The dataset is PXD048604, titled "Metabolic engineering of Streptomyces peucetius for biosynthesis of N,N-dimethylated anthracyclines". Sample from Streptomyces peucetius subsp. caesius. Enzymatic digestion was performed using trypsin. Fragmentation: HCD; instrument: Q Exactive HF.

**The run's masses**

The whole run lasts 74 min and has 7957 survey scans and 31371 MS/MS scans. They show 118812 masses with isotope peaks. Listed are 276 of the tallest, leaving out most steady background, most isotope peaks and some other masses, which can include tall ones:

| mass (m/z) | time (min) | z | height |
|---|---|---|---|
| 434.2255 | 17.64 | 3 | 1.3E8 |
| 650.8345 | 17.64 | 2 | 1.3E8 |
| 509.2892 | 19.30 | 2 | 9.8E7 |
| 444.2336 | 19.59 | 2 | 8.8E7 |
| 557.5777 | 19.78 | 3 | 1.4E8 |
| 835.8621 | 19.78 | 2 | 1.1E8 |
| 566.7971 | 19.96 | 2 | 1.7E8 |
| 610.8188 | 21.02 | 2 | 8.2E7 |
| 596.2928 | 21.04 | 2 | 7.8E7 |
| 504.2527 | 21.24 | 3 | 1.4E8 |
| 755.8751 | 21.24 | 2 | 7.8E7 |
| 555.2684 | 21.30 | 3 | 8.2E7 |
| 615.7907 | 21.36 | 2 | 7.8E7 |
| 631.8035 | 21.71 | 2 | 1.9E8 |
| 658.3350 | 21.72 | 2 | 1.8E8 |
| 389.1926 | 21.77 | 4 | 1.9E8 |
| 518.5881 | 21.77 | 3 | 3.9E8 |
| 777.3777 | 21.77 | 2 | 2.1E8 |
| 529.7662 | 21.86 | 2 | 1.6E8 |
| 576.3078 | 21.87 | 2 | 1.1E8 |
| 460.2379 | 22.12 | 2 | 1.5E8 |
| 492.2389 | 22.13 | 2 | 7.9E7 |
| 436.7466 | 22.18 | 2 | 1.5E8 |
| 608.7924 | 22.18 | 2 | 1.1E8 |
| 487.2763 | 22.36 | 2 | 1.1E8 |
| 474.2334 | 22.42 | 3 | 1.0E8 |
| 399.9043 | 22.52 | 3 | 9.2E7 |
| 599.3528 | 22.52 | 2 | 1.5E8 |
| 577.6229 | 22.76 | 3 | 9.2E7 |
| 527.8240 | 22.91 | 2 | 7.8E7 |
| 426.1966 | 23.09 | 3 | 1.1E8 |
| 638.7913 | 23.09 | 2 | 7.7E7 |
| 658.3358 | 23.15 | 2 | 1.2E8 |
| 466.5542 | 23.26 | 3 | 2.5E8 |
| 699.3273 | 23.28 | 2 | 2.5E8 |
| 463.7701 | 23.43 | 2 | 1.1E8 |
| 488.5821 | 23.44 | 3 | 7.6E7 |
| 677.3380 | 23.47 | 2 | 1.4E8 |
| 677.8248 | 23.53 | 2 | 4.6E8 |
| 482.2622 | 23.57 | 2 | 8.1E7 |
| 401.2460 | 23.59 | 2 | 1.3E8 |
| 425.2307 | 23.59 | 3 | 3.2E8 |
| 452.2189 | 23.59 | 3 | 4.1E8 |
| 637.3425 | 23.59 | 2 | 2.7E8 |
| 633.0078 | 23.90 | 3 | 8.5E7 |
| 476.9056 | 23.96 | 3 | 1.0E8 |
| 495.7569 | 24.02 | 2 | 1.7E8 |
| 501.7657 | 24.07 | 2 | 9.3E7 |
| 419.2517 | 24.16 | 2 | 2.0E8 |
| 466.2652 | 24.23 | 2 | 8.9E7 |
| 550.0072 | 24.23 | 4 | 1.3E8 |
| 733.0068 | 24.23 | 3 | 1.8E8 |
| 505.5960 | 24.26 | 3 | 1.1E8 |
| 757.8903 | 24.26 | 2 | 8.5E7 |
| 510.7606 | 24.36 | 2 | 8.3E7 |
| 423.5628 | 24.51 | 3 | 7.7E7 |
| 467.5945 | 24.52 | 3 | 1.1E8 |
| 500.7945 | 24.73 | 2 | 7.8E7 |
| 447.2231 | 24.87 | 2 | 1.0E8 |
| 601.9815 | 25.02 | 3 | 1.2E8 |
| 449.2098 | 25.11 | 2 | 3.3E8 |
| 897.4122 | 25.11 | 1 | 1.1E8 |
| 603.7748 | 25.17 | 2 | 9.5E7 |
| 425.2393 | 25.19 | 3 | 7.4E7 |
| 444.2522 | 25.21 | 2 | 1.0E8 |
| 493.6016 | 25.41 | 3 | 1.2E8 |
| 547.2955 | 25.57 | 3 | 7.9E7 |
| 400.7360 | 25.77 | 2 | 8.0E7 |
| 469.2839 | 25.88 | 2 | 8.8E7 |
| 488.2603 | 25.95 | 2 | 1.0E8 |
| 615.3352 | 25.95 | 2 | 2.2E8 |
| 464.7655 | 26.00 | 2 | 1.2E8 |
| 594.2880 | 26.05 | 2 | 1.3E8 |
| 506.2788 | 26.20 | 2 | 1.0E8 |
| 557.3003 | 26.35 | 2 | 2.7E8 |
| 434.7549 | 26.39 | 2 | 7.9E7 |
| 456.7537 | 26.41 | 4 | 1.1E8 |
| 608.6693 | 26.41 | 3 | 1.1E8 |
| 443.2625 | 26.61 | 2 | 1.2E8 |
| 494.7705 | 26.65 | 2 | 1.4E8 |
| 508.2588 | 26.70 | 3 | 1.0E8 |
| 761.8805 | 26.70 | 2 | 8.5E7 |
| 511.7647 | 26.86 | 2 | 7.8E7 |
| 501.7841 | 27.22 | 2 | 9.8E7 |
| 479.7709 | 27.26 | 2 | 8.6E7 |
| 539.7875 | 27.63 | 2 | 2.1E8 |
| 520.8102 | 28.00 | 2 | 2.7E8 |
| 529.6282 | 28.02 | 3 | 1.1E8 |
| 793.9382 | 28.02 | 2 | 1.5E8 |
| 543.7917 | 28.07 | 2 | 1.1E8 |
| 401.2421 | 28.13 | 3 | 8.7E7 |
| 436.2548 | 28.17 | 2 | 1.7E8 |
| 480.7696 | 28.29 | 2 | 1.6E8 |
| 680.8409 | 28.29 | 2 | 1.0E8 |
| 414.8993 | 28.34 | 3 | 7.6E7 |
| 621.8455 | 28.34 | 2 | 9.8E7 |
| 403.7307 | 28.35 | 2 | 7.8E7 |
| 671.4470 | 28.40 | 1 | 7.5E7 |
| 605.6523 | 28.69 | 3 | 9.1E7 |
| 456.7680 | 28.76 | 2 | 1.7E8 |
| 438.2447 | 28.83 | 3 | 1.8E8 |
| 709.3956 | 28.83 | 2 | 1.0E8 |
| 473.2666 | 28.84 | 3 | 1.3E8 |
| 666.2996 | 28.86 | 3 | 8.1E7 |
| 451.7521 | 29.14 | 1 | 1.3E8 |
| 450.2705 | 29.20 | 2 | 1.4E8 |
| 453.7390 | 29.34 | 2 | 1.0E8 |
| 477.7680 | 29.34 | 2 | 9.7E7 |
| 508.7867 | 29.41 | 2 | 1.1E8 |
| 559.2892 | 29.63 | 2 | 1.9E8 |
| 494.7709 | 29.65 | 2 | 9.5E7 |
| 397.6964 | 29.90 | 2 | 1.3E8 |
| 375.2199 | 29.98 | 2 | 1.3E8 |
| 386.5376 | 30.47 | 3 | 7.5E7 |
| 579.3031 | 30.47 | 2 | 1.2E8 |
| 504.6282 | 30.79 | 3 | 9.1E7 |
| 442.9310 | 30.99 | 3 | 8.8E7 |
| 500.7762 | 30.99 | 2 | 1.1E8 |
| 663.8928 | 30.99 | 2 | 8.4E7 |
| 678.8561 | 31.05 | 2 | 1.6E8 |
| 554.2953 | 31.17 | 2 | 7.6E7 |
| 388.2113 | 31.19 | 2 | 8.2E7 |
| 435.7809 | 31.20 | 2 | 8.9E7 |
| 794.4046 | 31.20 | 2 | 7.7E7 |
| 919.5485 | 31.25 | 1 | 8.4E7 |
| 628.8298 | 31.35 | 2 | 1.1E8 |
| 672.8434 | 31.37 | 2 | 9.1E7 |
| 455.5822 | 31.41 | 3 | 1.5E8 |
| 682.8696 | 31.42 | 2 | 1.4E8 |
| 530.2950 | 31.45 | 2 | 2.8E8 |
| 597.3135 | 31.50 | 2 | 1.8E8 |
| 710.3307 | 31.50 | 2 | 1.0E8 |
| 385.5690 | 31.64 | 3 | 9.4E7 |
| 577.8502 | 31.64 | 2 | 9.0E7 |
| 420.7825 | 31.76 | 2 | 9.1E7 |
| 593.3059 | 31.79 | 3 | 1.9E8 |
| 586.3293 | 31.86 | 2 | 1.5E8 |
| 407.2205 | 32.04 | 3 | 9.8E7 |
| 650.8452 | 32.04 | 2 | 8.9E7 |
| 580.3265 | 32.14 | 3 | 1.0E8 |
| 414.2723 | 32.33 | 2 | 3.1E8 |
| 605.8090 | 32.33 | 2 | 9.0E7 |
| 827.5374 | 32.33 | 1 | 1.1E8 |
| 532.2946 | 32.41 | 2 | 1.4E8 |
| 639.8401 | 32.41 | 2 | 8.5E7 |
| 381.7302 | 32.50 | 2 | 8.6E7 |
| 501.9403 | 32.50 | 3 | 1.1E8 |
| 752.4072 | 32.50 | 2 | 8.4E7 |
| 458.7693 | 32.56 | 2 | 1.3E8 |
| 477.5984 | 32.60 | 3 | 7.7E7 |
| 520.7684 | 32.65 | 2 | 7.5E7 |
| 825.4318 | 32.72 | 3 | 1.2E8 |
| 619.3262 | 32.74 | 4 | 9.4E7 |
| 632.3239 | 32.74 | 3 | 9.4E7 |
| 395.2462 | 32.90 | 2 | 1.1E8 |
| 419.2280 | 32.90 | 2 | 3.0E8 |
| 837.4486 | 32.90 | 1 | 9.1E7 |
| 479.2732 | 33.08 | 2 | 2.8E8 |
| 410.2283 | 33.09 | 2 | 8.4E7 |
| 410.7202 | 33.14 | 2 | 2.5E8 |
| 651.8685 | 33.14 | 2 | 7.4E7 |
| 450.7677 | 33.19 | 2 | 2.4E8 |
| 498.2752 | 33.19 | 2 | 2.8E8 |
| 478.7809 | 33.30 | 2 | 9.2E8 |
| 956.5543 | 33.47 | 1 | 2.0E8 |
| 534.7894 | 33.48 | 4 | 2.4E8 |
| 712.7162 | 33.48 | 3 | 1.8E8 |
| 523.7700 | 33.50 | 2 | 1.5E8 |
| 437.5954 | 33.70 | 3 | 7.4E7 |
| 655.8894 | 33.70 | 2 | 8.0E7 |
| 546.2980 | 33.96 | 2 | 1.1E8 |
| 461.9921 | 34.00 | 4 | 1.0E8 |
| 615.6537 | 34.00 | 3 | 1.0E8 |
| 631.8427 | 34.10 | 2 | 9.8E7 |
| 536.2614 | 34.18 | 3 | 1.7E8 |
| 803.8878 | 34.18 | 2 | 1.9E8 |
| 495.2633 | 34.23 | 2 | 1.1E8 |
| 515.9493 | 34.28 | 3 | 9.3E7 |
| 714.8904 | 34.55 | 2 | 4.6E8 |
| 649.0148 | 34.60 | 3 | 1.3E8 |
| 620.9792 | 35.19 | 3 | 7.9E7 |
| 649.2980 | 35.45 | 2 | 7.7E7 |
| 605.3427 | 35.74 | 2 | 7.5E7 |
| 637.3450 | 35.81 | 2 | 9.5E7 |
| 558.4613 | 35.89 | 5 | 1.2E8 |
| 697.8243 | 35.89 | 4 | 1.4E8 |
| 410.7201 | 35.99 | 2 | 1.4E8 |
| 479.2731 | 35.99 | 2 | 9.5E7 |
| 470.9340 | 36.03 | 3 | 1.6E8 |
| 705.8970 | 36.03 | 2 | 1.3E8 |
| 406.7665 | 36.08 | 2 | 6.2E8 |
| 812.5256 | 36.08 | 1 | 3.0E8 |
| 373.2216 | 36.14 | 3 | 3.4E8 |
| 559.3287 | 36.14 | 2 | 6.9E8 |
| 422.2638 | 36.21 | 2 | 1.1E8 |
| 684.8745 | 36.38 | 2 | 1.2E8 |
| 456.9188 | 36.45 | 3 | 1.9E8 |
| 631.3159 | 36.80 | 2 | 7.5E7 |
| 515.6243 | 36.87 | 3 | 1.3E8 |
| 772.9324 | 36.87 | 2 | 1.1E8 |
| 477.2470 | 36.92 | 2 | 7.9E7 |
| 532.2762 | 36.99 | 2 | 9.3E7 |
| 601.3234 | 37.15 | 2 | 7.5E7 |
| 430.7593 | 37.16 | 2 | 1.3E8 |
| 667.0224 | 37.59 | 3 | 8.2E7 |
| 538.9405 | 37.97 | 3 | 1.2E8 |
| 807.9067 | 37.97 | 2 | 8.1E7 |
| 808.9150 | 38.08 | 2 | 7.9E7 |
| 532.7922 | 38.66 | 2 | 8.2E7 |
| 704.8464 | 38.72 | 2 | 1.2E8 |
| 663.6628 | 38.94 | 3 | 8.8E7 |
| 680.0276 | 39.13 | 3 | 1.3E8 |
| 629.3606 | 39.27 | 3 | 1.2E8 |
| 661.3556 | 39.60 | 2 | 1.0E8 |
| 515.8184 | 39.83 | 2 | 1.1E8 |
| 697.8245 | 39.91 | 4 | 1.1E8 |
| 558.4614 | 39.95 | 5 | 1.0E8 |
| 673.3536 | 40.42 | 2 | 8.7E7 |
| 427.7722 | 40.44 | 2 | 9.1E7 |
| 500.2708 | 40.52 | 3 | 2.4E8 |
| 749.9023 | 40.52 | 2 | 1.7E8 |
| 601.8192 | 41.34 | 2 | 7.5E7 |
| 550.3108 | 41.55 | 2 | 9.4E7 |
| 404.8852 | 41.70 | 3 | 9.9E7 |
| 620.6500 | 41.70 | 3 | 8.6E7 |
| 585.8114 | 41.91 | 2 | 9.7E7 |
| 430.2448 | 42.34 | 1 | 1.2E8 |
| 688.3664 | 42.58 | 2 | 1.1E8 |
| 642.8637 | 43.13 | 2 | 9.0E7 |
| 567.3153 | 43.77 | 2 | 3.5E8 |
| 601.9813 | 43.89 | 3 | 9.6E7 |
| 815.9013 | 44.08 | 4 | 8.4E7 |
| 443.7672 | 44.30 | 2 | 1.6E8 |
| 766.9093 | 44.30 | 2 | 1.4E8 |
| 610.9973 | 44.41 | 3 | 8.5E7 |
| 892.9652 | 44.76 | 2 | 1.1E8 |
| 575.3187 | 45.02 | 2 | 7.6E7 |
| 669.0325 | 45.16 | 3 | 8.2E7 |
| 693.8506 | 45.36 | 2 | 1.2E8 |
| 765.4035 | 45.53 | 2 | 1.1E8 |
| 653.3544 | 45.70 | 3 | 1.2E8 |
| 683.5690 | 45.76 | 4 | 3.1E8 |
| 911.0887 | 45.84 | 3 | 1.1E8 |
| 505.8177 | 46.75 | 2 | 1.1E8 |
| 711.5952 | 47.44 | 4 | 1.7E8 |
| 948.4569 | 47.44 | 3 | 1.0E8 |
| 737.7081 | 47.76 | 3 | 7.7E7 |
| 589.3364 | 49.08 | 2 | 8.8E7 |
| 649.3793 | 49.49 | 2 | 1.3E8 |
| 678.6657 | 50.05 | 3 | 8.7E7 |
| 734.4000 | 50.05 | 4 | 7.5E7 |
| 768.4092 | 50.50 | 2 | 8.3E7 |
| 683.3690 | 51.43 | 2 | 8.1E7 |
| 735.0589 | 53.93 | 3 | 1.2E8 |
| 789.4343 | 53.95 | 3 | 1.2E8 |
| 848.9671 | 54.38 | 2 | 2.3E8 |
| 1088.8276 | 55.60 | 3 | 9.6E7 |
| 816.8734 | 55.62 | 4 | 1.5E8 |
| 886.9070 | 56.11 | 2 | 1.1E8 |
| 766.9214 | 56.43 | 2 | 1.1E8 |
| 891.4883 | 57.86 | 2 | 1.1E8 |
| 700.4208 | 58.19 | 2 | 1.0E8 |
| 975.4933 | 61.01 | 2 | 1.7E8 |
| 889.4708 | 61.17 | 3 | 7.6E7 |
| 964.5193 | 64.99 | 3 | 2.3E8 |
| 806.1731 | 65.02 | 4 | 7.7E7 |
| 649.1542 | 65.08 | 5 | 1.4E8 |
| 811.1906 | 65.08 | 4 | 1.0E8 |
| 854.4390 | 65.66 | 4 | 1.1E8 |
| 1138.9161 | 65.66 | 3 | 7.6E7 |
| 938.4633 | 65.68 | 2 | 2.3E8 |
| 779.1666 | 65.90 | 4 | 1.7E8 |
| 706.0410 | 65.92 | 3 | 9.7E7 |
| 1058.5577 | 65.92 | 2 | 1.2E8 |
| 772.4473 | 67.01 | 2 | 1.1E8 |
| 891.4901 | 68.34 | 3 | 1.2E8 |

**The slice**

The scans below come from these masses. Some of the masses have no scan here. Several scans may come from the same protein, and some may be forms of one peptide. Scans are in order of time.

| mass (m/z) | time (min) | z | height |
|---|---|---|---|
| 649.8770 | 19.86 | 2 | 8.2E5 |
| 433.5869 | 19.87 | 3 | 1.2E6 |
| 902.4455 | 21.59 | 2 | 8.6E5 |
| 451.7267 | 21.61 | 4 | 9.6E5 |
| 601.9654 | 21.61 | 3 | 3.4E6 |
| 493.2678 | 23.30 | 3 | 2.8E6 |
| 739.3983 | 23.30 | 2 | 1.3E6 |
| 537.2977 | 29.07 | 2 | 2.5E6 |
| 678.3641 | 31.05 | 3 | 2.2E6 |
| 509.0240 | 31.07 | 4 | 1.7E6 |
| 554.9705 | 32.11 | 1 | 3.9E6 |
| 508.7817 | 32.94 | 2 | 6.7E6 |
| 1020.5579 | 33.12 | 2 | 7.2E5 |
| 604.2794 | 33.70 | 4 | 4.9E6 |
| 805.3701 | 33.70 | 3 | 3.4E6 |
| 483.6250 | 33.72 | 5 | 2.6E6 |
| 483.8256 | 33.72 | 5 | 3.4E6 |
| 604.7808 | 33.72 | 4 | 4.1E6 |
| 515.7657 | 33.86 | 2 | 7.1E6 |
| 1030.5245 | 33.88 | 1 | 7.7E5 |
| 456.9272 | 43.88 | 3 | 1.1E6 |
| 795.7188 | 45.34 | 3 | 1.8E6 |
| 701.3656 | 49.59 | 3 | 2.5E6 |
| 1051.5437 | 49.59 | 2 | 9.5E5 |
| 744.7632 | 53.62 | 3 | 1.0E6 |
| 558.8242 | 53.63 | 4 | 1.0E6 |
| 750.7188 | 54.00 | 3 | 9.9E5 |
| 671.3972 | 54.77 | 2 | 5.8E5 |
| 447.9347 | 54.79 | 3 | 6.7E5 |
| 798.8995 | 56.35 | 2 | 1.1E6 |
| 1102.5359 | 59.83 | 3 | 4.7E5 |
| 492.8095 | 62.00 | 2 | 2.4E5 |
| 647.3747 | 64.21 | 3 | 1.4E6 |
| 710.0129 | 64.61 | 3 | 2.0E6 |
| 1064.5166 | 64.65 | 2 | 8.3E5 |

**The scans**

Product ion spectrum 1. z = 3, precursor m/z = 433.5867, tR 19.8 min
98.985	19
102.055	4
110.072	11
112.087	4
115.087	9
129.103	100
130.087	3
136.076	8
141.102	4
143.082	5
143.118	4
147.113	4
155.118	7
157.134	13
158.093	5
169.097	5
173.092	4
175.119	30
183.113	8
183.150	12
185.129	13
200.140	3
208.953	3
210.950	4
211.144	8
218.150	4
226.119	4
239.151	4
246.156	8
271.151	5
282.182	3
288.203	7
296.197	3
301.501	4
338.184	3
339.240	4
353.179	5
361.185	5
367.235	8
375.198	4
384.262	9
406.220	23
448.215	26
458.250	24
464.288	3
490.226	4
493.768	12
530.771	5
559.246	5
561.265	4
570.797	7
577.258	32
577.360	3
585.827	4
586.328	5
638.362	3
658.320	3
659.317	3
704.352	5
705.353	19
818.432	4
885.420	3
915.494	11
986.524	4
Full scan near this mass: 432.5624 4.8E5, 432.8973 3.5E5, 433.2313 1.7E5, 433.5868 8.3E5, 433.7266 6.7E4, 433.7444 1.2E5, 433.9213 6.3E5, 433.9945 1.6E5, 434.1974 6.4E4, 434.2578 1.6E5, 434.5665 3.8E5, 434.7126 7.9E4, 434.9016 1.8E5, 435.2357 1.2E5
First choice: KAIAPLKESGER
Probability correct: 99%
Protein: Cyclic dehypoxanthine futalosine synthase (mqnC, A0ABY6I9P9)
Peak identities: 102.055 imm E; 112.087 imm R-NH3; 158.093 y1-NH3; 175.119 y1; 183.113 b2-NH3; 200.140 b2; 282.182 IAP internal; 296.197 b3-NH3; 339.240 PLK internal; 353.179 y6^2; 361.185 y3; 367.235 b4-NH3; 384.262 b4; 448.215 y4; 458.250 y8^2; 464.288 b5-NH3; 493.768 y9^2; 559.246 y5-H2O; 577.258 y5; 585.827 y11^2; 586.328 y11^2 isotope; 705.353 y6; 818.432 y7; 915.494 y8; 986.524 y9

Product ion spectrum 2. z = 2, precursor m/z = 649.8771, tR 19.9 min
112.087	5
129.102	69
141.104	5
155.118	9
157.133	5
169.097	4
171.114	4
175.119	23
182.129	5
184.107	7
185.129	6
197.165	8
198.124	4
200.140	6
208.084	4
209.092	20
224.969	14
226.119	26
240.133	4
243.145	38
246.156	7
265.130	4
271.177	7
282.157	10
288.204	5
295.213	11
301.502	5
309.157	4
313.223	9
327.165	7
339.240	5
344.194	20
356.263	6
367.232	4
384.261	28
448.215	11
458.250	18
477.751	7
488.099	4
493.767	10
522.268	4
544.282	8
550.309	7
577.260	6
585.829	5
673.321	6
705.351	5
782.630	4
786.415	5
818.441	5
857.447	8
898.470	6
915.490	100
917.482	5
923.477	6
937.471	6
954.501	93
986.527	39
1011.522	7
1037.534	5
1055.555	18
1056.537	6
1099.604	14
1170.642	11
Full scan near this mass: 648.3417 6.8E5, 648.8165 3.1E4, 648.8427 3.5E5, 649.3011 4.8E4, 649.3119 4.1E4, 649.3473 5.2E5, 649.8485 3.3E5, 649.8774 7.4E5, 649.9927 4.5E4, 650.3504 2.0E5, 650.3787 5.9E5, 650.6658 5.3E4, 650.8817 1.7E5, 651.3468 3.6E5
The same neutral mass as scan 1, at another charge and at about the same time. Recurring here: that scan's y5, y6, y7, y8, y8^2, y9, y9^2 and y11^2.
First choice: KAIAPLKESGER
Probability correct: 99%
Protein: Cyclic dehypoxanthine futalosine synthase (mqnC, A0ABY6I9P9)
Peak identities: 112.087 imm R-NH3; 175.119 y1; 182.129 b2-H2O; 200.140 b2; 295.213 b3-H2O; 313.223 b3; 339.240 PLK internal; 367.232 b4-NH3; 384.261 b4; 448.215 y4; 458.250 y8^2; 493.767 y9^2; 550.309 y10^2; 577.260 y5; 585.829 y11^2; 705.351 y6; 818.441 y7; 898.470 y8-NH3; 915.490 y8; 986.527 y9; 1099.604 y10; 1170.642 y11

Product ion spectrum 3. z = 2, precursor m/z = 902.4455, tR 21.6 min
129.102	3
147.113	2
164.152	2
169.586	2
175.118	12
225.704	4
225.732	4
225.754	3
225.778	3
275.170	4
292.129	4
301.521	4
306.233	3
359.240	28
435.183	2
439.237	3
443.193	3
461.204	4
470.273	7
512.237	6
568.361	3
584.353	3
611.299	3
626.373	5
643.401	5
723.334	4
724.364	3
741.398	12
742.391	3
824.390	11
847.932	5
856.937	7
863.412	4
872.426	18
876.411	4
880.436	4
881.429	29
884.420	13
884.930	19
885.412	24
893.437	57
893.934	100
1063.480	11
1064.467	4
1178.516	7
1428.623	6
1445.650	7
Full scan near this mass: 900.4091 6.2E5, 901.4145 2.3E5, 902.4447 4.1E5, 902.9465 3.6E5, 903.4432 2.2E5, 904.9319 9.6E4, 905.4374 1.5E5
First choice: LRAERDETAC[Carbamidomethyl]QDALR
Probability correct: 90%
Peak identities: 175.118 y1; 359.240 y3; 470.273 b4; 626.373 b5; 723.334 b12^2; 724.364 b6-NH3; 741.398 b6; 893.437 p-H2O^2; 893.934 p-NH3^2; 1063.480 y9; 1178.516 y10; 1428.623 b12-NH3; 1445.650 b12

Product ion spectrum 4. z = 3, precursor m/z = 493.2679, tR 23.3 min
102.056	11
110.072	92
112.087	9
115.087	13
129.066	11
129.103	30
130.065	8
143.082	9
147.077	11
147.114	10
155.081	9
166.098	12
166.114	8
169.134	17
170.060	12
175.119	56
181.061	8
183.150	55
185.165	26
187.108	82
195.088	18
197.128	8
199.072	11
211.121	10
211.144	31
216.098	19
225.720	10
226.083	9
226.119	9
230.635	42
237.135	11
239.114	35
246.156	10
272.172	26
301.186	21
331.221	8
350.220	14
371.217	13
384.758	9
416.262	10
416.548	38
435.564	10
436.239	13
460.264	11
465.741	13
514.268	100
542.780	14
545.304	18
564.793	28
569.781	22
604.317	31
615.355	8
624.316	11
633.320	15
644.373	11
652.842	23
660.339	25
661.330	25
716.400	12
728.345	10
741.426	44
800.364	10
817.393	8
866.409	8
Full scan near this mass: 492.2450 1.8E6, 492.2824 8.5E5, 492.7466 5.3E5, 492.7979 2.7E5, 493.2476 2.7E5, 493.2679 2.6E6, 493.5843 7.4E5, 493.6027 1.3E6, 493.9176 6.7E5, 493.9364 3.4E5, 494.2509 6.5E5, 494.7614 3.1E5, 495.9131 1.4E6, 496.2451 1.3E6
First choice: LVHTPLAGGGDERR
Probability correct: 99%
Peak identities: 102.056 imm E; 110.072 imm H; 112.087 imm R-NH3; 166.114 y2^2; 175.119 y1; 185.165 a2; 230.635 y3^2; 331.221 y2; 350.220 b3; 460.264 y3; 465.741 y9^2; 514.268 y10^2; 564.793 y11^2; 624.316 y12-H2O^2; 633.320 y12^2; 728.345 y7-H2O; 800.364 y8-NH3; 817.393 y8

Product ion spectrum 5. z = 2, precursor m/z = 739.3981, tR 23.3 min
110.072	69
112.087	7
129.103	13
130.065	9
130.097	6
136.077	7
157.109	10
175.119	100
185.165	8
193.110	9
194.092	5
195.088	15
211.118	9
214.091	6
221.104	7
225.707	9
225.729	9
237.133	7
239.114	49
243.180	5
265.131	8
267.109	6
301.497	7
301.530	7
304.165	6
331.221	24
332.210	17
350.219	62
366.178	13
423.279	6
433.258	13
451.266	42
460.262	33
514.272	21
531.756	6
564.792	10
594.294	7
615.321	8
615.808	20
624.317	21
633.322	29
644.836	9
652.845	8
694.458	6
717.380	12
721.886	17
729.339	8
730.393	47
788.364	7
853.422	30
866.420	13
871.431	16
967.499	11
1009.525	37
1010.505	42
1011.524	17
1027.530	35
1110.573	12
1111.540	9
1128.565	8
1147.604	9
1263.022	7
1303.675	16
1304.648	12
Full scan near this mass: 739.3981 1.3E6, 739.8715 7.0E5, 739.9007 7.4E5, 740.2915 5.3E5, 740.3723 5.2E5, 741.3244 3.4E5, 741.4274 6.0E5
Same neutral mass as scan 4, at another charge and at about the same time. Shared peaks include that scan's b3, y1, y2, y3, y10^2, y11^2 and y12^2.
First choice: LVHTPLAGGGDERR
Probability correct: 90%
Peak identities: 110.072 imm H; 112.087 imm R-NH3; 157.109 y1-H2O; 175.119 y1; 185.165 a2; 211.118 HT-CO internal; 221.104 HT-H2O internal; 237.133 VH internal; 239.114 HT internal; 331.221 y2; 332.210 b3-H2O; 350.219 b3; 433.258 b4-H2O; 451.266 b4; 460.262 y3; 514.272 y10^2; 564.792 y11^2; 624.317 y12-H2O^2; 633.322 y12^2; 730.393 p-H2O^2; 1009.525 y10-H2O; 1010.505 y10-NH3; 1027.530 y10; 1110.573 y11-H2O; 1111.540 y11-NH3; 1303.675 b13

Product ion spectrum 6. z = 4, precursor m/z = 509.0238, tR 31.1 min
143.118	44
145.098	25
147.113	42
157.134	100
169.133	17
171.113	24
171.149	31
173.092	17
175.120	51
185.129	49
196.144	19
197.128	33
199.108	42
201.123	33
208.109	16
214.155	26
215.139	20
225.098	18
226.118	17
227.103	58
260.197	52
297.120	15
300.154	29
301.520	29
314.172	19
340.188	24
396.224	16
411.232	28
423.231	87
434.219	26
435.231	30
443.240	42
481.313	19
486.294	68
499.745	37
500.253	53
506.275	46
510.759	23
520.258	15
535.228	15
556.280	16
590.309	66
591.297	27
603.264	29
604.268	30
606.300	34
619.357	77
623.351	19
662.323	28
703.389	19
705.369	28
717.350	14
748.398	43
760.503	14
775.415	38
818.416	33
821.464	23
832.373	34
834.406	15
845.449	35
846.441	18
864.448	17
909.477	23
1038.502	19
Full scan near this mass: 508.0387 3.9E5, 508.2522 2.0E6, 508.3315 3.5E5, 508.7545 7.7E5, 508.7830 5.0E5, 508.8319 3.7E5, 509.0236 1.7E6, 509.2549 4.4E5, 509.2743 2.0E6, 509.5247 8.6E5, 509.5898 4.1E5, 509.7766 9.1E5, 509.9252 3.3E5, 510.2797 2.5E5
First choice: VVSHISSTAIEGGTAHPELK
Probability correct: 90%
Protein: Cyclic dehypoxanthine futalosine synthase (mqnC, A0ABY6I9P9)
Peak identities: 147.113 y1; 171.149 a2; 260.197 y2; 423.231 b4; 486.294 y4; 510.759 y10-H2O^2; 623.351 b6; 864.448 b9-H2O; 909.477 y9

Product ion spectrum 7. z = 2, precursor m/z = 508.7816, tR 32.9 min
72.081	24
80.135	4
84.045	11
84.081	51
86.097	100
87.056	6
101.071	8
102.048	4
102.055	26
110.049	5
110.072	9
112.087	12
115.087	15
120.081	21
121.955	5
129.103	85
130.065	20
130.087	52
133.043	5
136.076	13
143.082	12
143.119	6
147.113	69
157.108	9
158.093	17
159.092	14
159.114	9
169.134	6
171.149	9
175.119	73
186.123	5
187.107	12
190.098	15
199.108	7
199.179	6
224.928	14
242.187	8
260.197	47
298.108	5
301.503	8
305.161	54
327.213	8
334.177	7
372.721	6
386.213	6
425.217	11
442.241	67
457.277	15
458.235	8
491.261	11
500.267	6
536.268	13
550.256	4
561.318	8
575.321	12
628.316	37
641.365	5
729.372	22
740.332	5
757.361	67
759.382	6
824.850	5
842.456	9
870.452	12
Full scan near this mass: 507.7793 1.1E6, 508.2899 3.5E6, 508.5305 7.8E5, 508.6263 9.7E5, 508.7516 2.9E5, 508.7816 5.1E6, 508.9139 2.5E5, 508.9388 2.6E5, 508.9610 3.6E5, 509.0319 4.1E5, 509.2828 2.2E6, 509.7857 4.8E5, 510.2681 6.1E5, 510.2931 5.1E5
First choice: RAVDWELK
Probability correct: 99%
Protein: Proline--tRNA ligase (proS, A0ABY6ICD6)
Peak identities: 72.081 imm V; 84.045 imm E-H2O; 84.081 imm K-NH3; 86.097 imm L/I; 102.055 imm E; 112.087 imm R-NH3; 129.103 y1-H2O; 130.087 y1-NH3; 147.113 y1; 159.092 imm W; 242.187 y2-H2O; 260.197 y2; 327.213 b3; 386.213 y6-H2O^2; 425.217 b4-NH3; 442.241 b4; 500.267 p-NH3^2; 575.321 y4; 628.316 b5; 729.372 a6; 740.332 b6-NH3; 757.361 b6; 842.456 y7-H2O; 870.452 b7

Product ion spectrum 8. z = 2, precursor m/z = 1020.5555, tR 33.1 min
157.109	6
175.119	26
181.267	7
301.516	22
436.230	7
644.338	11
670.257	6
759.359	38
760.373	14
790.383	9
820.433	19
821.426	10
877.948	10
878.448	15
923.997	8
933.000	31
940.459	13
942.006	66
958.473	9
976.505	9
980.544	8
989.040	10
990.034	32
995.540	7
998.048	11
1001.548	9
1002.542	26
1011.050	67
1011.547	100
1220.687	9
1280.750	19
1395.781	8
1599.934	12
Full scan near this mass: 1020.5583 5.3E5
First choice: RIGTSEDTYIRPLAYKR at M+1
Probability correct: 65%
Could also be: another sequence or form - 35%
Peak identities: 157.109 y1-H2O; 175.119 y1; 644.338 b6; 759.359 b7; 923.997 b16-H2O^2; 933.000 b16^2; 942.006 y16^2; 1011.050 p-H2O^2; 1011.547 p-NH3^2; 1280.750 y10; 1395.781 y11

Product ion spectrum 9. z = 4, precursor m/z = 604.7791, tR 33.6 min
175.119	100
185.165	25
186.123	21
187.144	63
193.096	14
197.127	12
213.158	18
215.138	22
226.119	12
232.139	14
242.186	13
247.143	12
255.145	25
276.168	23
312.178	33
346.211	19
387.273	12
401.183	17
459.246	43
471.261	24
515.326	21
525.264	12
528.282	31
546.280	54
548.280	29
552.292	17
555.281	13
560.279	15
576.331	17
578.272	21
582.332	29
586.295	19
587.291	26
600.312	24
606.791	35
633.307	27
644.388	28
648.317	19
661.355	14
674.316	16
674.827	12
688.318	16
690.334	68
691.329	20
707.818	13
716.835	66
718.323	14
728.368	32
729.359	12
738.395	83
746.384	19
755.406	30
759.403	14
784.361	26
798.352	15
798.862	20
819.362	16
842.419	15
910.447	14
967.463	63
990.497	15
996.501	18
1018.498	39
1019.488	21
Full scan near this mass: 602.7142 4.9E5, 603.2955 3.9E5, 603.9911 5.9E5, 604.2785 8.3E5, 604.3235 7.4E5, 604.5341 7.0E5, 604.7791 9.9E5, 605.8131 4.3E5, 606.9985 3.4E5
First choice: NFRELATGEHGYGYEGSSFHR at M+2
Probability correct: 99%
Peak identities: 175.119 y1; 312.178 y2; 401.183 y7-H2O^2; 459.246 y3; 546.280 y4; 578.272 b10^2; 606.791 b11^2; 633.307 y5; 688.318 b12^2; 690.334 y6; 707.818 b13-H2O^2; 716.835 b13^2; 718.323 y19^3; 798.352 b14^2; 819.362 y7; 990.497 a9; 1018.498 b9

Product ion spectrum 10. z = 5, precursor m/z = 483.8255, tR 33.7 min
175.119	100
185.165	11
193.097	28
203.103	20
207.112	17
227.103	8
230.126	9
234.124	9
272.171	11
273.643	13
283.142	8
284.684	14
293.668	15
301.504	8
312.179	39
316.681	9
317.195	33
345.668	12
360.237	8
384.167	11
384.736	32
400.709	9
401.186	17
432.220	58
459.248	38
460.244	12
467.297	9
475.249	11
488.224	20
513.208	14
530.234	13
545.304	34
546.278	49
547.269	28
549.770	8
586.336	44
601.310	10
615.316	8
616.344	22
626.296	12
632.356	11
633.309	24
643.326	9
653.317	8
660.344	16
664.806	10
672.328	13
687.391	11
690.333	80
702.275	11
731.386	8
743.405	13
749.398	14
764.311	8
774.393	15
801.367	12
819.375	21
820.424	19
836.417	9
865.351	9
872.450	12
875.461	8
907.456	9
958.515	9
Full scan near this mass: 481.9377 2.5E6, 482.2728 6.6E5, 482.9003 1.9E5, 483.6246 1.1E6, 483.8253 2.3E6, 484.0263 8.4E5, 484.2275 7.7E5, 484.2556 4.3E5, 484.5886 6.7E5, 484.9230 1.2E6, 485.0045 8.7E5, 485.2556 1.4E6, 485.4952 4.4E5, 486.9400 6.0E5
First choice: NFRELATGEHGYGYEGSSFHR at M+1
Probability correct: 99%
Peak identities: 175.119 y1; 230.126 y3^2; 234.124 a2; 273.643 y4^2; 312.179 y2; 345.668 y6^2; 459.248 y3; 530.234 b4-NH3; 546.278 y4; 547.269 b4; 632.356 a5; 633.309 y5; 643.326 b5-NH3; 660.344 b5; 672.328 y6-H2O; 690.333 y6; 731.386 b6; 801.367 y7-H2O; 819.375 y7

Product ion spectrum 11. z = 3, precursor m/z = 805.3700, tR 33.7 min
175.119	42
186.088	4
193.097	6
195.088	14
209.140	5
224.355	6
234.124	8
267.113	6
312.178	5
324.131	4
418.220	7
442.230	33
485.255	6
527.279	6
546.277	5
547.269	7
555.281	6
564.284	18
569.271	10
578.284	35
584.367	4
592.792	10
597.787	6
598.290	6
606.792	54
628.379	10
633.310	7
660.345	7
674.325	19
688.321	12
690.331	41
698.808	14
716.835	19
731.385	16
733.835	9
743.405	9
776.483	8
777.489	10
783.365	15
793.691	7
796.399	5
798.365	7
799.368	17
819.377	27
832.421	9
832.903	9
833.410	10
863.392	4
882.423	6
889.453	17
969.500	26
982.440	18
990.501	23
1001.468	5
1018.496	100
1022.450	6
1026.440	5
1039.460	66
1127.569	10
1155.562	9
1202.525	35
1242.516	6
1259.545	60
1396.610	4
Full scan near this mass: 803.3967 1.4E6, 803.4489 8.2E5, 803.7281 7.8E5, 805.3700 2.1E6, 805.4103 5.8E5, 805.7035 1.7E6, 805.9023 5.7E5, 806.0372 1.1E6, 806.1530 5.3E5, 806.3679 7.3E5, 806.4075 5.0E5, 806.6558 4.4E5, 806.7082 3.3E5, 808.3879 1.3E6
First choice: NFRELATGEHGYGYEGSSFHR
Probability correct: 99%
Peak identities: 175.119 y1; 195.088 HG internal; 234.124 a2; 312.178 y2; 324.131 GEH internal; 418.220 b3; 546.277 y4; 569.271 b10-H2O^2; 578.284 b10^2; 597.787 b11-H2O^2; 598.290 b11-H2O^2 isotope; 606.792 b11^2; 633.310 y5; 660.345 b5; 688.321 b12^2; 690.331 y6; 698.808 y12^2; 716.835 b13^2; 731.385 b6; 798.365 b14^2; 799.368 p-H2O^3; 819.377 y7; 889.453 b8; 982.440 y8; 990.501 a9; 1001.468 b9-NH3; 1018.496 b9; 1039.460 y9; 1155.562 b10; 1202.525 y10; 1242.516 y11-NH3; 1259.545 y11; 1396.610 y12

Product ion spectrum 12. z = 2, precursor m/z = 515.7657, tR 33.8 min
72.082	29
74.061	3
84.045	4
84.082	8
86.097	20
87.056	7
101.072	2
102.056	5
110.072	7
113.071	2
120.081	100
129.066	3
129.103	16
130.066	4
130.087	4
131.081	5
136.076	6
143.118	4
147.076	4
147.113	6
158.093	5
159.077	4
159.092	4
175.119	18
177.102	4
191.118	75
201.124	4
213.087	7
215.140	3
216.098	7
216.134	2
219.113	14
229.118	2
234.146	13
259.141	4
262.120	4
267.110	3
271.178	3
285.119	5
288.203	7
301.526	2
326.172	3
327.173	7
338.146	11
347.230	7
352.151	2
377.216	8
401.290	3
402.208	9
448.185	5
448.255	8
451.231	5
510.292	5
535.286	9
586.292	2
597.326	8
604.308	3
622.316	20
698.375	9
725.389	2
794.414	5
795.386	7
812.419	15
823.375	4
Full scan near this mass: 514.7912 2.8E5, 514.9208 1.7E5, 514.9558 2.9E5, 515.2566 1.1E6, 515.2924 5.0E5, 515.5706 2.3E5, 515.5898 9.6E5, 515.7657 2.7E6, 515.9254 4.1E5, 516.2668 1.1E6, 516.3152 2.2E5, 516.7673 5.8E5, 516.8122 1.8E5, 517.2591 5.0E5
First choice: AFNTSYLSK
Probability correct: 99%
Protein: Proline--tRNA ligase (proS, A0ABY6ICD6)
Peak identities: 74.061 imm T; 84.082 imm K-NH3; 86.097 imm L/I; 87.056 imm N; 120.081 imm F; 129.103 y1-H2O; 130.087 y1-NH3; 136.076 imm Y; 147.113 y1; 191.118 a2; 201.124 LS internal; 216.098 NT internal; 216.134 y2-H2O; 219.113 b2; 234.146 y2; 262.120 FN internal; 347.230 y3; 352.151 TSY internal; 510.292 y4; 597.326 y5; 698.375 y6; 794.414 y7-H2O; 795.386 y7-NH3; 812.419 y7
Likely interfering peptide: AEHIWEGVSSATTR, charge 3, m/z 515.26; its peaks: 175.119 y1; 338.146 b3; 377.216 y3; 448.255 y4; 451.231 b4; 535.286 y5; 622.316 y6; 823.375 b7

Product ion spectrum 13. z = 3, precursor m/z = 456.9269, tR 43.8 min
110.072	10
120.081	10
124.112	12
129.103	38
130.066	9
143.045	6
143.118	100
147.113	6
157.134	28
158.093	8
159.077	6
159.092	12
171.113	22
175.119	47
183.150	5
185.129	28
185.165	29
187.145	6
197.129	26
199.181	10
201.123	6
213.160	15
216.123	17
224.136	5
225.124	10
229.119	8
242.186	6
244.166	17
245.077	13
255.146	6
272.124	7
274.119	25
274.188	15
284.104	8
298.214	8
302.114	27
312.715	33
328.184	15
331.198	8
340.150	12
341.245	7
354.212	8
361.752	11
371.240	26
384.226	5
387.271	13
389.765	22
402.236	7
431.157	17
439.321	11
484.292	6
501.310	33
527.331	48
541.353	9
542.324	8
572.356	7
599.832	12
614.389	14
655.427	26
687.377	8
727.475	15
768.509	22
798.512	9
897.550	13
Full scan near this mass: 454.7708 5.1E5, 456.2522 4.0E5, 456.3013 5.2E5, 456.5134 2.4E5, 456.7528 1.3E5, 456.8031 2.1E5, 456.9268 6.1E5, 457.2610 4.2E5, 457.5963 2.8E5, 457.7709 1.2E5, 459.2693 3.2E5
First choice: AVDWELKGVPVR
Probability correct: 99%
Protein: Proline--tRNA ligase (proS, A0ABY6ICD6)
Peak identities: 143.118 a2; 158.093 y1-NH3; 159.092 imm W; 171.113 b2; 175.119 y1; 274.188 y2; 354.212 y3-NH3; 371.240 y3; 431.157 DWE internal; 527.331 y5; 542.324 y9^2; 599.832 y10^2; 655.427 y6; 768.509 y7; 897.550 y8

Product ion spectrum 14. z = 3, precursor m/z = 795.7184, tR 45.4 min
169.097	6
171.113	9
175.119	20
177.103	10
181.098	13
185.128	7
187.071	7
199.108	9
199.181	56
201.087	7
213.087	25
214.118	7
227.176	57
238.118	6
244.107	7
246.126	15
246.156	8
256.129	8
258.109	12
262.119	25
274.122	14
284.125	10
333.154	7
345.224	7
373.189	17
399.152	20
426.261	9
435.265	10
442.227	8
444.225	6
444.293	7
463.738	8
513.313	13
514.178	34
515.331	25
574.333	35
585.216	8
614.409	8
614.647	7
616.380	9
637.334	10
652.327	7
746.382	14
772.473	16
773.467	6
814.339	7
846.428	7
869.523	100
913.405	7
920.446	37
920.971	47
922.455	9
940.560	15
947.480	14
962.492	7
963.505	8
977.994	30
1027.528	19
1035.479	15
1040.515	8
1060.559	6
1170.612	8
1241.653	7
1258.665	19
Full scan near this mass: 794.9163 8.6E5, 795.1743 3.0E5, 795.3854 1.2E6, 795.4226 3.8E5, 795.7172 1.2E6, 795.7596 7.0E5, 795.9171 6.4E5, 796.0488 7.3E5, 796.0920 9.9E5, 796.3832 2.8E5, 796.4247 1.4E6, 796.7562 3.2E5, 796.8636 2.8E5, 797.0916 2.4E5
First choice: C[Carbamidomethyl]LVAEDGSVPDADDAPGTVAVVAR at M+1
Probability correct: 99%
Protein: Proline--tRNA ligase (proS, A0ABY6ICD6)
Peak identities: 175.119 y1; 238.118 PGT-H2O internal; 246.126 a2; 246.156 y2; 256.129 PGT internal; 274.122 b2; 284.125 PDA internal; 345.224 y3; 373.189 b3; 399.152 PDAD internal; 426.261 y9-H2O^2; 435.265 y9^2; 444.225 b4; 444.293 y4; 514.178 PDADD internal; 515.331 y5; 585.216 PDADDA internal; 772.473 y8; 814.339 b8-H2O; 869.523 y9; 913.405 b9-H2O; 940.560 y10; 1170.612 y12; 1241.653 y13

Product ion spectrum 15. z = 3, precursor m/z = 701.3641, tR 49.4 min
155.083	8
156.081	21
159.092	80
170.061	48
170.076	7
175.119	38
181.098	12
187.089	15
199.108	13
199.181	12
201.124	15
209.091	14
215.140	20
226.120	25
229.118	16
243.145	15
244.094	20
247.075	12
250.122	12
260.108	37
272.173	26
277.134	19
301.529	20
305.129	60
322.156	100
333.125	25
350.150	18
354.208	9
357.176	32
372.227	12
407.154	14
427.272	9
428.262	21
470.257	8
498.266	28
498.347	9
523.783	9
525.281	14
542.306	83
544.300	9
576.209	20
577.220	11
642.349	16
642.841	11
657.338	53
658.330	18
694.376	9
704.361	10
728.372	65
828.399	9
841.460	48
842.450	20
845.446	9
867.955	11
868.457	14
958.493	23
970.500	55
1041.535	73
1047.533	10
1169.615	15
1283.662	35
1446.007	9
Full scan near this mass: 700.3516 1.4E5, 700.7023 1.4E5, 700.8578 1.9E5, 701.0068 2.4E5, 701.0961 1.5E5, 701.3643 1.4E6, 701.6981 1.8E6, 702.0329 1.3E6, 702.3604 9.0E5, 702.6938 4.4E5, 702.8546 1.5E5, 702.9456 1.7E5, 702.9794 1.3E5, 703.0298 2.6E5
First choice: WYQDLINKAELADNGPVR
Probability correct: 99%
Protein: Proline--tRNA ligase (proS, A0ABY6ICD6)
Peak identities: 155.083 GP internal; 159.092 imm W; 175.119 y1; 201.124 DL-CO internal; 229.118 DL internal; 243.145 NK internal; 244.094 QD internal; 322.156 a2; 350.150 b2; 357.176 QDL internal; 407.154 YQD internal; 428.262 y4; 525.281 y5-NH3; 542.306 y5; 576.209 b4-NH3; 642.349 y12^2; 657.338 y6; 728.372 y7; 841.460 y8; 867.955 y16-H2O^2; 868.457 y16-NH3^2; 958.493 y17^2; 970.500 y9; 1041.535 y10; 1283.662 y12

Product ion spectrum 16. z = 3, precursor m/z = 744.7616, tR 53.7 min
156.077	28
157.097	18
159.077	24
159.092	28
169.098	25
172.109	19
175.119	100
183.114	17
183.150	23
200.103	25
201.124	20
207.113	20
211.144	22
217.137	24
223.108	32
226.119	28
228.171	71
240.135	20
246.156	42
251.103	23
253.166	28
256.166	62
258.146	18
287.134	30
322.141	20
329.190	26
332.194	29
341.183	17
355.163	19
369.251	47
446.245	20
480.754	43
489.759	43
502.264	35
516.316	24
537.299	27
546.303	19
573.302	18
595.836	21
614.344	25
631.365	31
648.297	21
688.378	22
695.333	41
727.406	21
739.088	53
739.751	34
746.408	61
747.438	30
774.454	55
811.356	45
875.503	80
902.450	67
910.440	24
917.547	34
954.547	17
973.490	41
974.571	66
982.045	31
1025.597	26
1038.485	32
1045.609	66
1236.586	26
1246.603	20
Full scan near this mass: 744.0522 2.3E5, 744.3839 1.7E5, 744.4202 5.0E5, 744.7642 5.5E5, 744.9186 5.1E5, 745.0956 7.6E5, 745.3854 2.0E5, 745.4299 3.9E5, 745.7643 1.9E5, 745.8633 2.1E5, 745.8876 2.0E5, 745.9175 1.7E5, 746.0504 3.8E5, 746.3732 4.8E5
First choice: LRGAHQVESLVANLISVNRR
Probability correct: 90%
Peak identities: 175.119 y1; 253.166 b2-NH3; 446.245 b8^2; 480.754 b9-H2O^2; 489.759 b9^2; 537.299 b10-H2O^2; 546.303 b10^2; 595.836 b11^2; 614.344 y5-NH3; 631.365 y5; 688.378 b13^2; 727.406 y13-NH3^2; 739.088 p-NH3^3; 954.547 y8-NH3; 982.045 y18^2; 1025.597 y9-NH3
Likely interfering peptide: GVTGQAVTPFLLER, charge 2, m/z 744.42; its peaks: 157.097 b2; 258.146 b3; 774.454 y6; 875.503 y7; 974.571 y8; 1045.609 y9

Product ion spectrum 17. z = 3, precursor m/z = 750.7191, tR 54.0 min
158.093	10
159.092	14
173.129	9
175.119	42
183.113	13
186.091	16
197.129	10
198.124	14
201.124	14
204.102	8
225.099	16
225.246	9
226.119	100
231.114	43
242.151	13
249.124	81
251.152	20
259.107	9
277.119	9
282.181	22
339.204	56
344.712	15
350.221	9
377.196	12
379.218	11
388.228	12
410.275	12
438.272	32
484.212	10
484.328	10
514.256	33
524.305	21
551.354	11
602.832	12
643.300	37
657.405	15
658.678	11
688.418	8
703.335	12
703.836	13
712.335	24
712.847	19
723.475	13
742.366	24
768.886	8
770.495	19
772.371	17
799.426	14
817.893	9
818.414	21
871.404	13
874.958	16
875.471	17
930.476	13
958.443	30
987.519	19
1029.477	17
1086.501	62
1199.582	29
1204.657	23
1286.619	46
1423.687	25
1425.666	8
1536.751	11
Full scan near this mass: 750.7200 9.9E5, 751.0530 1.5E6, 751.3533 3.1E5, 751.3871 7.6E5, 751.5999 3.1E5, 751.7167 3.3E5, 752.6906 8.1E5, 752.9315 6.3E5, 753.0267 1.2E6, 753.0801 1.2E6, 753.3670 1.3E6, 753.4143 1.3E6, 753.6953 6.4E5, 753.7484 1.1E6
First choice: EFPQLVIHSLGASEVEHMAR
Probability correct: 99%
Protein: Cyclic dehypoxanthine futalosine synthase (mqnC, A0ABY6I9P9)
Peak identities: 158.093 y1-NH3; 173.129 SL-CO internal; 175.119 y1; 183.113 SL-H2O internal; 198.124 PQ-CO internal; 201.124 SL internal; 225.099 HS internal; 226.119 PQ internal; 242.151 QL internal; 249.124 a2; 251.152 IH internal; 259.107 b2-H2O; 277.119 b2; 339.204 PQL internal; 350.221 VIH internal; 377.196 y3; 438.272 PQLV internal; 484.212 b4-H2O; 514.256 y4; 551.354 PQLVI internal; 643.300 y5; 658.678 y18^3; 688.418 PQLVIH internal; 703.335 y13-H2O^2; 703.836 y13-NH3^2; 712.335 y13^2; 742.366 y6; 768.886 y14^2; 818.414 y15^2; 871.404 y7; 874.958 y16^2; 930.476 y17-NH3^2; 958.443 y8; 987.519 y18^2; 1029.477 y9; 1086.501 y10; 1199.582 y11; 1286.619 y12; 1423.687 y13; 1536.751 y14

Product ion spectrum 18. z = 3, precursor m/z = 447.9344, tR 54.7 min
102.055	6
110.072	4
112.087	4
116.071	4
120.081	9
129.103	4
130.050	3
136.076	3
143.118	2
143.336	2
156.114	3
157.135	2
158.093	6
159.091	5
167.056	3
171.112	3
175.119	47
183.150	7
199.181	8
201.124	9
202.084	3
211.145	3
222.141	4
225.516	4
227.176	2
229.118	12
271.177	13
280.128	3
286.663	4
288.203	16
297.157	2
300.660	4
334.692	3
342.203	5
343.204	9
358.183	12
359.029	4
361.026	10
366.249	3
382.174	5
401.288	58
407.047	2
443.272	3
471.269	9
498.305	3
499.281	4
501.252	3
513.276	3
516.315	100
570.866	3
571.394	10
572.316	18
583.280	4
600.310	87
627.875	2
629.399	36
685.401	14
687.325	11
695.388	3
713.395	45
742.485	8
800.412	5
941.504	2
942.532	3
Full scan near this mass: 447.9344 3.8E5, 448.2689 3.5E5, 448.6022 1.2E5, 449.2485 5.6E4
First choice: SNRLEIIDLIR
Probability correct: 99%
Protein: Cyclic dehypoxanthine futalosine synthase (mqnC, A0ABY6I9P9)
Peak identities: 102.055 imm E; 112.087 imm R-NH3; 158.093 y1-NH3; 175.119 y1; 199.181 II-CO internal; 201.124 ID-CO internal; 202.084 b2; 227.176 II internal; 229.118 ID internal; 271.177 y2-NH3; 288.203 y2; 300.660 b5^2; 342.203 IID internal; 358.183 b3; 401.288 y3; 443.272 a4; 471.269 b4; 498.305 y4-H2O; 513.276 NRLE internal; 516.315 y4; 572.316 a5; 583.280 b5-NH3; 600.310 b5; 627.875 y10^2; 629.399 y5; 685.401 a6; 695.388 b6-H2O; 713.395 b6; 742.485 y6; 941.504 b8

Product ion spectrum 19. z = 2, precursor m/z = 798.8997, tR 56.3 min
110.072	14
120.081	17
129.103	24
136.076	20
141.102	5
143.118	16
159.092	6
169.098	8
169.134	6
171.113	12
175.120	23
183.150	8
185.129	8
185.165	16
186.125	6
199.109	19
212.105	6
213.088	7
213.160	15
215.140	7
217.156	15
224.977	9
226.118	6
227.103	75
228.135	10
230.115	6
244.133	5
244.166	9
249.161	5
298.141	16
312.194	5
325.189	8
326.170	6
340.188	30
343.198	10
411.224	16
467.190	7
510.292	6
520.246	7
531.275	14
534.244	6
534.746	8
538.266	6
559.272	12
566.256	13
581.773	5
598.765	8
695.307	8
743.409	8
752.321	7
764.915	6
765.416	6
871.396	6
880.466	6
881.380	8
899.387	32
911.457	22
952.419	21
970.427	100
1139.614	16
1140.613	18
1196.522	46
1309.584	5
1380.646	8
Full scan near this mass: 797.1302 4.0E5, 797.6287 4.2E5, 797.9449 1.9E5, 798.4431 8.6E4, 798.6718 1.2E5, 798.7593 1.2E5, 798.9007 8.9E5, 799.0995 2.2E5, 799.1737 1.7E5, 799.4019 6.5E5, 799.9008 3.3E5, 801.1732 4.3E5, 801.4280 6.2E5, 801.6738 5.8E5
First choice: EAEHVEGFAPELAVV
Probability correct: 99%
Protein: Proline--tRNA ligase (proS, A0ABY6ICD6)
Peak identities: 110.072 imm H; 120.081 imm F; 217.156 y2; 298.141 APE internal; 340.188 PEL internal; 411.224 APEL internal; 467.190 b4; 510.292 PELAV internal; 534.244 b10^2; 534.746 b10^2 isotope; 538.266 a5; 566.256 b5; 598.765 b11^2; 695.307 b6; 752.321 b7; 871.396 a8; 881.380 b8-H2O; 899.387 b8; 952.419 b9-H2O; 970.427 b9; 1196.522 b11; 1380.646 b13

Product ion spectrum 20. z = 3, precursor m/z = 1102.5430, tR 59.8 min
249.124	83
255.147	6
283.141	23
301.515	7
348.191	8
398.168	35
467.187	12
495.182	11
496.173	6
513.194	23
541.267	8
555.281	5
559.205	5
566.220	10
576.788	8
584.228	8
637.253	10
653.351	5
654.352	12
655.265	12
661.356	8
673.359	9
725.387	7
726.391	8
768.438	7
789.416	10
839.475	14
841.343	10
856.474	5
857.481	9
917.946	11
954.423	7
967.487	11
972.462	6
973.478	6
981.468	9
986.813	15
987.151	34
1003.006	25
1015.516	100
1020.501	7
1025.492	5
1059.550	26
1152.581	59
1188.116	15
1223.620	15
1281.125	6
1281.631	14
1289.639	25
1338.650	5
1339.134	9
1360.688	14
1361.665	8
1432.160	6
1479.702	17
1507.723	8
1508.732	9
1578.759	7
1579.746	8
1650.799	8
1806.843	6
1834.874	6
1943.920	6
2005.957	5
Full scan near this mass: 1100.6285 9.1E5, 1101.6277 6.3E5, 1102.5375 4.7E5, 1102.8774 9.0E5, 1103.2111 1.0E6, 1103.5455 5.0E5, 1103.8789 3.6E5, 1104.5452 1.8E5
First choice: TFVPGQDDAAWLAVNAAAFAHHPEQGSLTQR
Probability correct: 99%
Peak identities: 249.124 b2; 283.141 PGQ internal; 348.191 b3; 398.168 PGQD internal; 513.194 PGQDD internal; 576.788 y10^2; 584.228 PGQDDA internal; 661.356 y6; 789.416 y7; 917.946 y17^2; 967.487 y18^2; 986.813 y28^3; 987.151 y28^3 isotope; 1003.006 y19^2; 1015.516 y9; 1059.550 y20^2; 1152.581 y10; 1188.116 y22^2; 1223.620 y23^2; 1281.125 y24^2; 1281.631 y24^2 isotope; 1289.639 y11; 1338.650 y25^2; 1360.688 y12; 1479.702 y28^2; 1507.723 y13; 1508.732 y13 isotope; 1578.759 y14; 1834.874 y17

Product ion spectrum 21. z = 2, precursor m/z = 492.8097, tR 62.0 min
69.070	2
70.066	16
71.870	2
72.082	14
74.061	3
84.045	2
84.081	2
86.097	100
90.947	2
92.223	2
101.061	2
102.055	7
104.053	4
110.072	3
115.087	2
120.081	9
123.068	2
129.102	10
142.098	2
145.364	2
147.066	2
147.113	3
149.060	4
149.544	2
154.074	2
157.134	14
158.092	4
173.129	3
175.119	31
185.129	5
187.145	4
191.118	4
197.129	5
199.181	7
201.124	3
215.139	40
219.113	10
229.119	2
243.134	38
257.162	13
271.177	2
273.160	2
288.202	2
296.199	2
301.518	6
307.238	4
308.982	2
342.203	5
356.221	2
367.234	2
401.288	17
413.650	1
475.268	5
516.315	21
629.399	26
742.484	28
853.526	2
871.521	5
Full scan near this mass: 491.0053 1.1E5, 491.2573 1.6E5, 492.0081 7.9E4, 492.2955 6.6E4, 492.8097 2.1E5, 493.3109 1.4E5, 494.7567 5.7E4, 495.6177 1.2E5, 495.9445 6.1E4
Compared with scan 18, this peptide measures about 357.18 Da lighter. The peaks in common include that scan's y1, y2, y3, y4, y5 and y6. Moved by the same mass: scan 18's b5 to 243.134 (b2 here), b6 to 356.221 (b3 here).
First choice: LEIIDLIR
Probability correct: 99%
Protein: Cyclic dehypoxanthine futalosine synthase (mqnC, A0ABY6I9P9)
Peak identities: 84.045 imm E-H2O; 86.097 imm L/I; 102.055 imm E; 158.092 y1-NH3; 175.119 y1; 201.124 ID-CO internal; 215.139 a2; 229.119 ID internal; 243.134 b2; 271.177 y2-NH3; 288.202 y2; 342.203 IID internal; 356.221 b3; 401.288 y3; 516.315 y4; 629.399 y5; 742.484 y6; 871.521 y7

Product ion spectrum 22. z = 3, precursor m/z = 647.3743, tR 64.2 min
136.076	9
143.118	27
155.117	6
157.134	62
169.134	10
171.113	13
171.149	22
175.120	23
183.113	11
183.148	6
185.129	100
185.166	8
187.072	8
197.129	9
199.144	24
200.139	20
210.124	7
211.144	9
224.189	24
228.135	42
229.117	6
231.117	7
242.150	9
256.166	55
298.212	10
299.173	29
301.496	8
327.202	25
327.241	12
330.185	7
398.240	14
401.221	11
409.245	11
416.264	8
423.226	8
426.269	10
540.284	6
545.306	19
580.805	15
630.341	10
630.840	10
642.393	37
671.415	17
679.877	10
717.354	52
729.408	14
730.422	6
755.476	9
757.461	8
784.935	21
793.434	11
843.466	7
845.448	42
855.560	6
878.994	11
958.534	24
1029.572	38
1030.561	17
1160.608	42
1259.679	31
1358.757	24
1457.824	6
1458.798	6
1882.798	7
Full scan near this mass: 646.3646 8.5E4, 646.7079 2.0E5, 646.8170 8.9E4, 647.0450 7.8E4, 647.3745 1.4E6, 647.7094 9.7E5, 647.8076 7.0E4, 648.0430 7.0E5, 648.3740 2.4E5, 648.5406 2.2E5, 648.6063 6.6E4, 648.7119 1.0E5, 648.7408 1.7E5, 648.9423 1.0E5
First choice: LAAVQVVVMAIKGDEAVAR
Probability correct: 99%
Protein: Proline--tRNA ligase (proS, A0ABY6ICD6)
Peak identities: 143.118 AV-CO internal; 157.134 a2; 171.113 AV internal; 171.149 VV-CO internal; 175.120 y1; 185.129 b2; 199.144 VV internal; 200.139 VQ-CO internal; 228.135 VQ internal; 231.117 VM internal; 242.150 AAV internal; 256.166 b3; 298.212 VVV internal; 299.173 AVQ internal; 327.202 VQV internal; 330.185 VVM internal; 398.240 AVQV internal; 401.221 VVMA internal; 416.264 y4; 423.226 y8^2; 426.269 VQVV internal; 545.306 y5; 580.805 y11^2; 630.341 y12^2; 630.840 y12^2 isotope; 679.877 y13^2; 717.354 y7; 729.408 y14^2; 784.935 y15-NH3^2; 793.434 y15^2; 845.448 y8; 958.534 y9; 1029.572 y10; 1160.608 y11; 1259.679 y12; 1358.757 y13; 1457.824 y14

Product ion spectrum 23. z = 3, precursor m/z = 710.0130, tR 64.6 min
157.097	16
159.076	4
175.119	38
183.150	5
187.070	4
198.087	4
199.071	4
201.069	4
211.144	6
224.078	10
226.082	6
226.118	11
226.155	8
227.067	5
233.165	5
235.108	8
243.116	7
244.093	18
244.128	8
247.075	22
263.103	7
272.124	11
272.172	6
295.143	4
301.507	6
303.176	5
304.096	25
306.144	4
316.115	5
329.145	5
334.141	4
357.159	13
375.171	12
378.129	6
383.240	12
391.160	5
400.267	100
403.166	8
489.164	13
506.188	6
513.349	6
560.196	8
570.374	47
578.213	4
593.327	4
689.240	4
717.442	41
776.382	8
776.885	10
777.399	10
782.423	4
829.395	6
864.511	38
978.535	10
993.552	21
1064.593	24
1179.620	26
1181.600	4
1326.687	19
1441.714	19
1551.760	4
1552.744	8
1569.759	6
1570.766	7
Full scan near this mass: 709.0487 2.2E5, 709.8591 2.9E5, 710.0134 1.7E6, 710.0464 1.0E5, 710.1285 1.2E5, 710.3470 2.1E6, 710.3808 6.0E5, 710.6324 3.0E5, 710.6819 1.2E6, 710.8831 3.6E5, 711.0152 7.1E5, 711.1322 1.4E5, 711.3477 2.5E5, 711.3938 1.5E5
First choice: GVMDGVQDFDAEFFGIPKR
Probability correct: 99%
Peak identities: 157.097 b2; 159.076 DA-CO internal; 175.119 y1; 183.150 IP-CO internal; 187.070 DA internal; 211.144 IP internal; 226.155 PK internal; 235.108 DF-CO internal; 244.093 QD internal; 247.075 MD internal; 263.103 DF internal; 272.124 DGV internal; 295.143 FF internal; 304.096 MDG internal; 316.115 DAE internal; 334.141 FDA internal; 375.171 a4; 378.129 DFD internal; 383.240 y3-NH3; 391.160 QDF internal; 400.267 y3; 403.166 b4; 506.188 QDFD internal; 513.349 y4; 570.374 y5; 717.442 y6; 776.382 y13-H2O^2; 776.885 y13-H2O^2 isotope; 864.511 y7; 993.552 y8; 1064.593 y9; 1179.620 y10; 1326.687 y11; 1441.714 y12; 1551.760 y13-H2O; 1552.744 y13-NH3

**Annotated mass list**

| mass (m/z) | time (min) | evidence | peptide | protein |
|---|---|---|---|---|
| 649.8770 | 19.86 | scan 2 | KAIAPLKESGER | mqnC |
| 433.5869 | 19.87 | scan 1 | KAIAPLKESGER | mqnC |
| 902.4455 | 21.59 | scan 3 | LRAERDETAC[Carbamidomethyl]QDALR | - |
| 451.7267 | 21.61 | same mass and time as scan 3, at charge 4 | LRAERDETAC[Carbamidomethyl]QDALR | - |
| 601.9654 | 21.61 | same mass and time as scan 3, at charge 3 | LRAERDETAC[Carbamidomethyl]QDALR | - |
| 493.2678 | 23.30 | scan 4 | LVHTPLAGGGDERR | - |
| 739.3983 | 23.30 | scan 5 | LVHTPLAGGGDERR | - |
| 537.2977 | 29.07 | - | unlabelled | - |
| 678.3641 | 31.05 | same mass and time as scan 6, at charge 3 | VVSHISSTAIEGGTAHPELK | mqnC |
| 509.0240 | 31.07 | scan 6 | VVSHISSTAIEGGTAHPELK | mqnC |
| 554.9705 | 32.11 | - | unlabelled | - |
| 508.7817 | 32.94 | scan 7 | RAVDWELK | proS |
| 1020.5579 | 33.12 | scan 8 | RIGTSEDTYIRPLAYKR at M+1 (uncertain) | - |
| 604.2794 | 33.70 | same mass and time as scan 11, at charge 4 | NFRELATGEHGYGYEGSSFHR | - |
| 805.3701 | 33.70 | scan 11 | NFRELATGEHGYGYEGSSFHR | - |
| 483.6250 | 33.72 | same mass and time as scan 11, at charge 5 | NFRELATGEHGYGYEGSSFHR | - |
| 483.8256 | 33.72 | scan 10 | NFRELATGEHGYGYEGSSFHR at M+1 | - |
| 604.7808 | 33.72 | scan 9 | NFRELATGEHGYGYEGSSFHR at M+2 | - |
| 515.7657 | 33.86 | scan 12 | AFNTSYLSK | proS |
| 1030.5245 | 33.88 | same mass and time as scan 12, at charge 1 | AFNTSYLSK | proS |
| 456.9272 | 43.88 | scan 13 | AVDWELKGVPVR | proS |
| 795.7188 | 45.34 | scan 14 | C[Carbamidomethyl]LVAEDGSVPDADDAPGTVAVVAR at M+1 | proS |
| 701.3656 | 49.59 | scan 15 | WYQDLINKAELADNGPVR | proS |
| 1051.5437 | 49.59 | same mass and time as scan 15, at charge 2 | WYQDLINKAELADNGPVR | proS |
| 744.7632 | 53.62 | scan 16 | LRGAHQVESLVANLISVNRR | - |
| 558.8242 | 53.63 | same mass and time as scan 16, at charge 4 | LRGAHQVESLVANLISVNRR | - |
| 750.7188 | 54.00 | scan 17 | EFPQLVIHSLGASEVEHMAR | mqnC |
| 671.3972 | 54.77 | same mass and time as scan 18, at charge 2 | SNRLEIIDLIR | mqnC |
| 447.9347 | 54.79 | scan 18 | SNRLEIIDLIR | mqnC |
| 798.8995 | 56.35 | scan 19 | EAEHVEGFAPELAVV | proS |
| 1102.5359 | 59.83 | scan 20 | TFVPGQDDAAWLAVNAAAFAHHPEQGSLTQR | - |
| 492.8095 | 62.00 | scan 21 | LEIIDLIR | mqnC |
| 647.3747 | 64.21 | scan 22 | LAAVQVVVMAIKGDEAVAR | proS |
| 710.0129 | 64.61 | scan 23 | GVMDGVQDFDAEFFGIPKR | - |
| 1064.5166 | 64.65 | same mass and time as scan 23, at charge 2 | GVMDGVQDFDAEFFGIPKR | - |

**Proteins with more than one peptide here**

- Scans 1, 2, 6, 17, 18 and 21: 5 peptides of Cyclic dehypoxanthine futalosine synthase (mqnC, A0ABY6I9P9). These scans cover residues 137-156, 191-202, 334-344 and 375-394 of its 399 residues.
- Scans 7, 12, 13, 14, 15, 19 and 22: 7 peptides of Proline--tRNA ligase (proS, A0ABY6ICD6). These scans cover residues 17-34, 80-94, 240-248, 286-304, 332-344 and 445-468 of its 470 residues.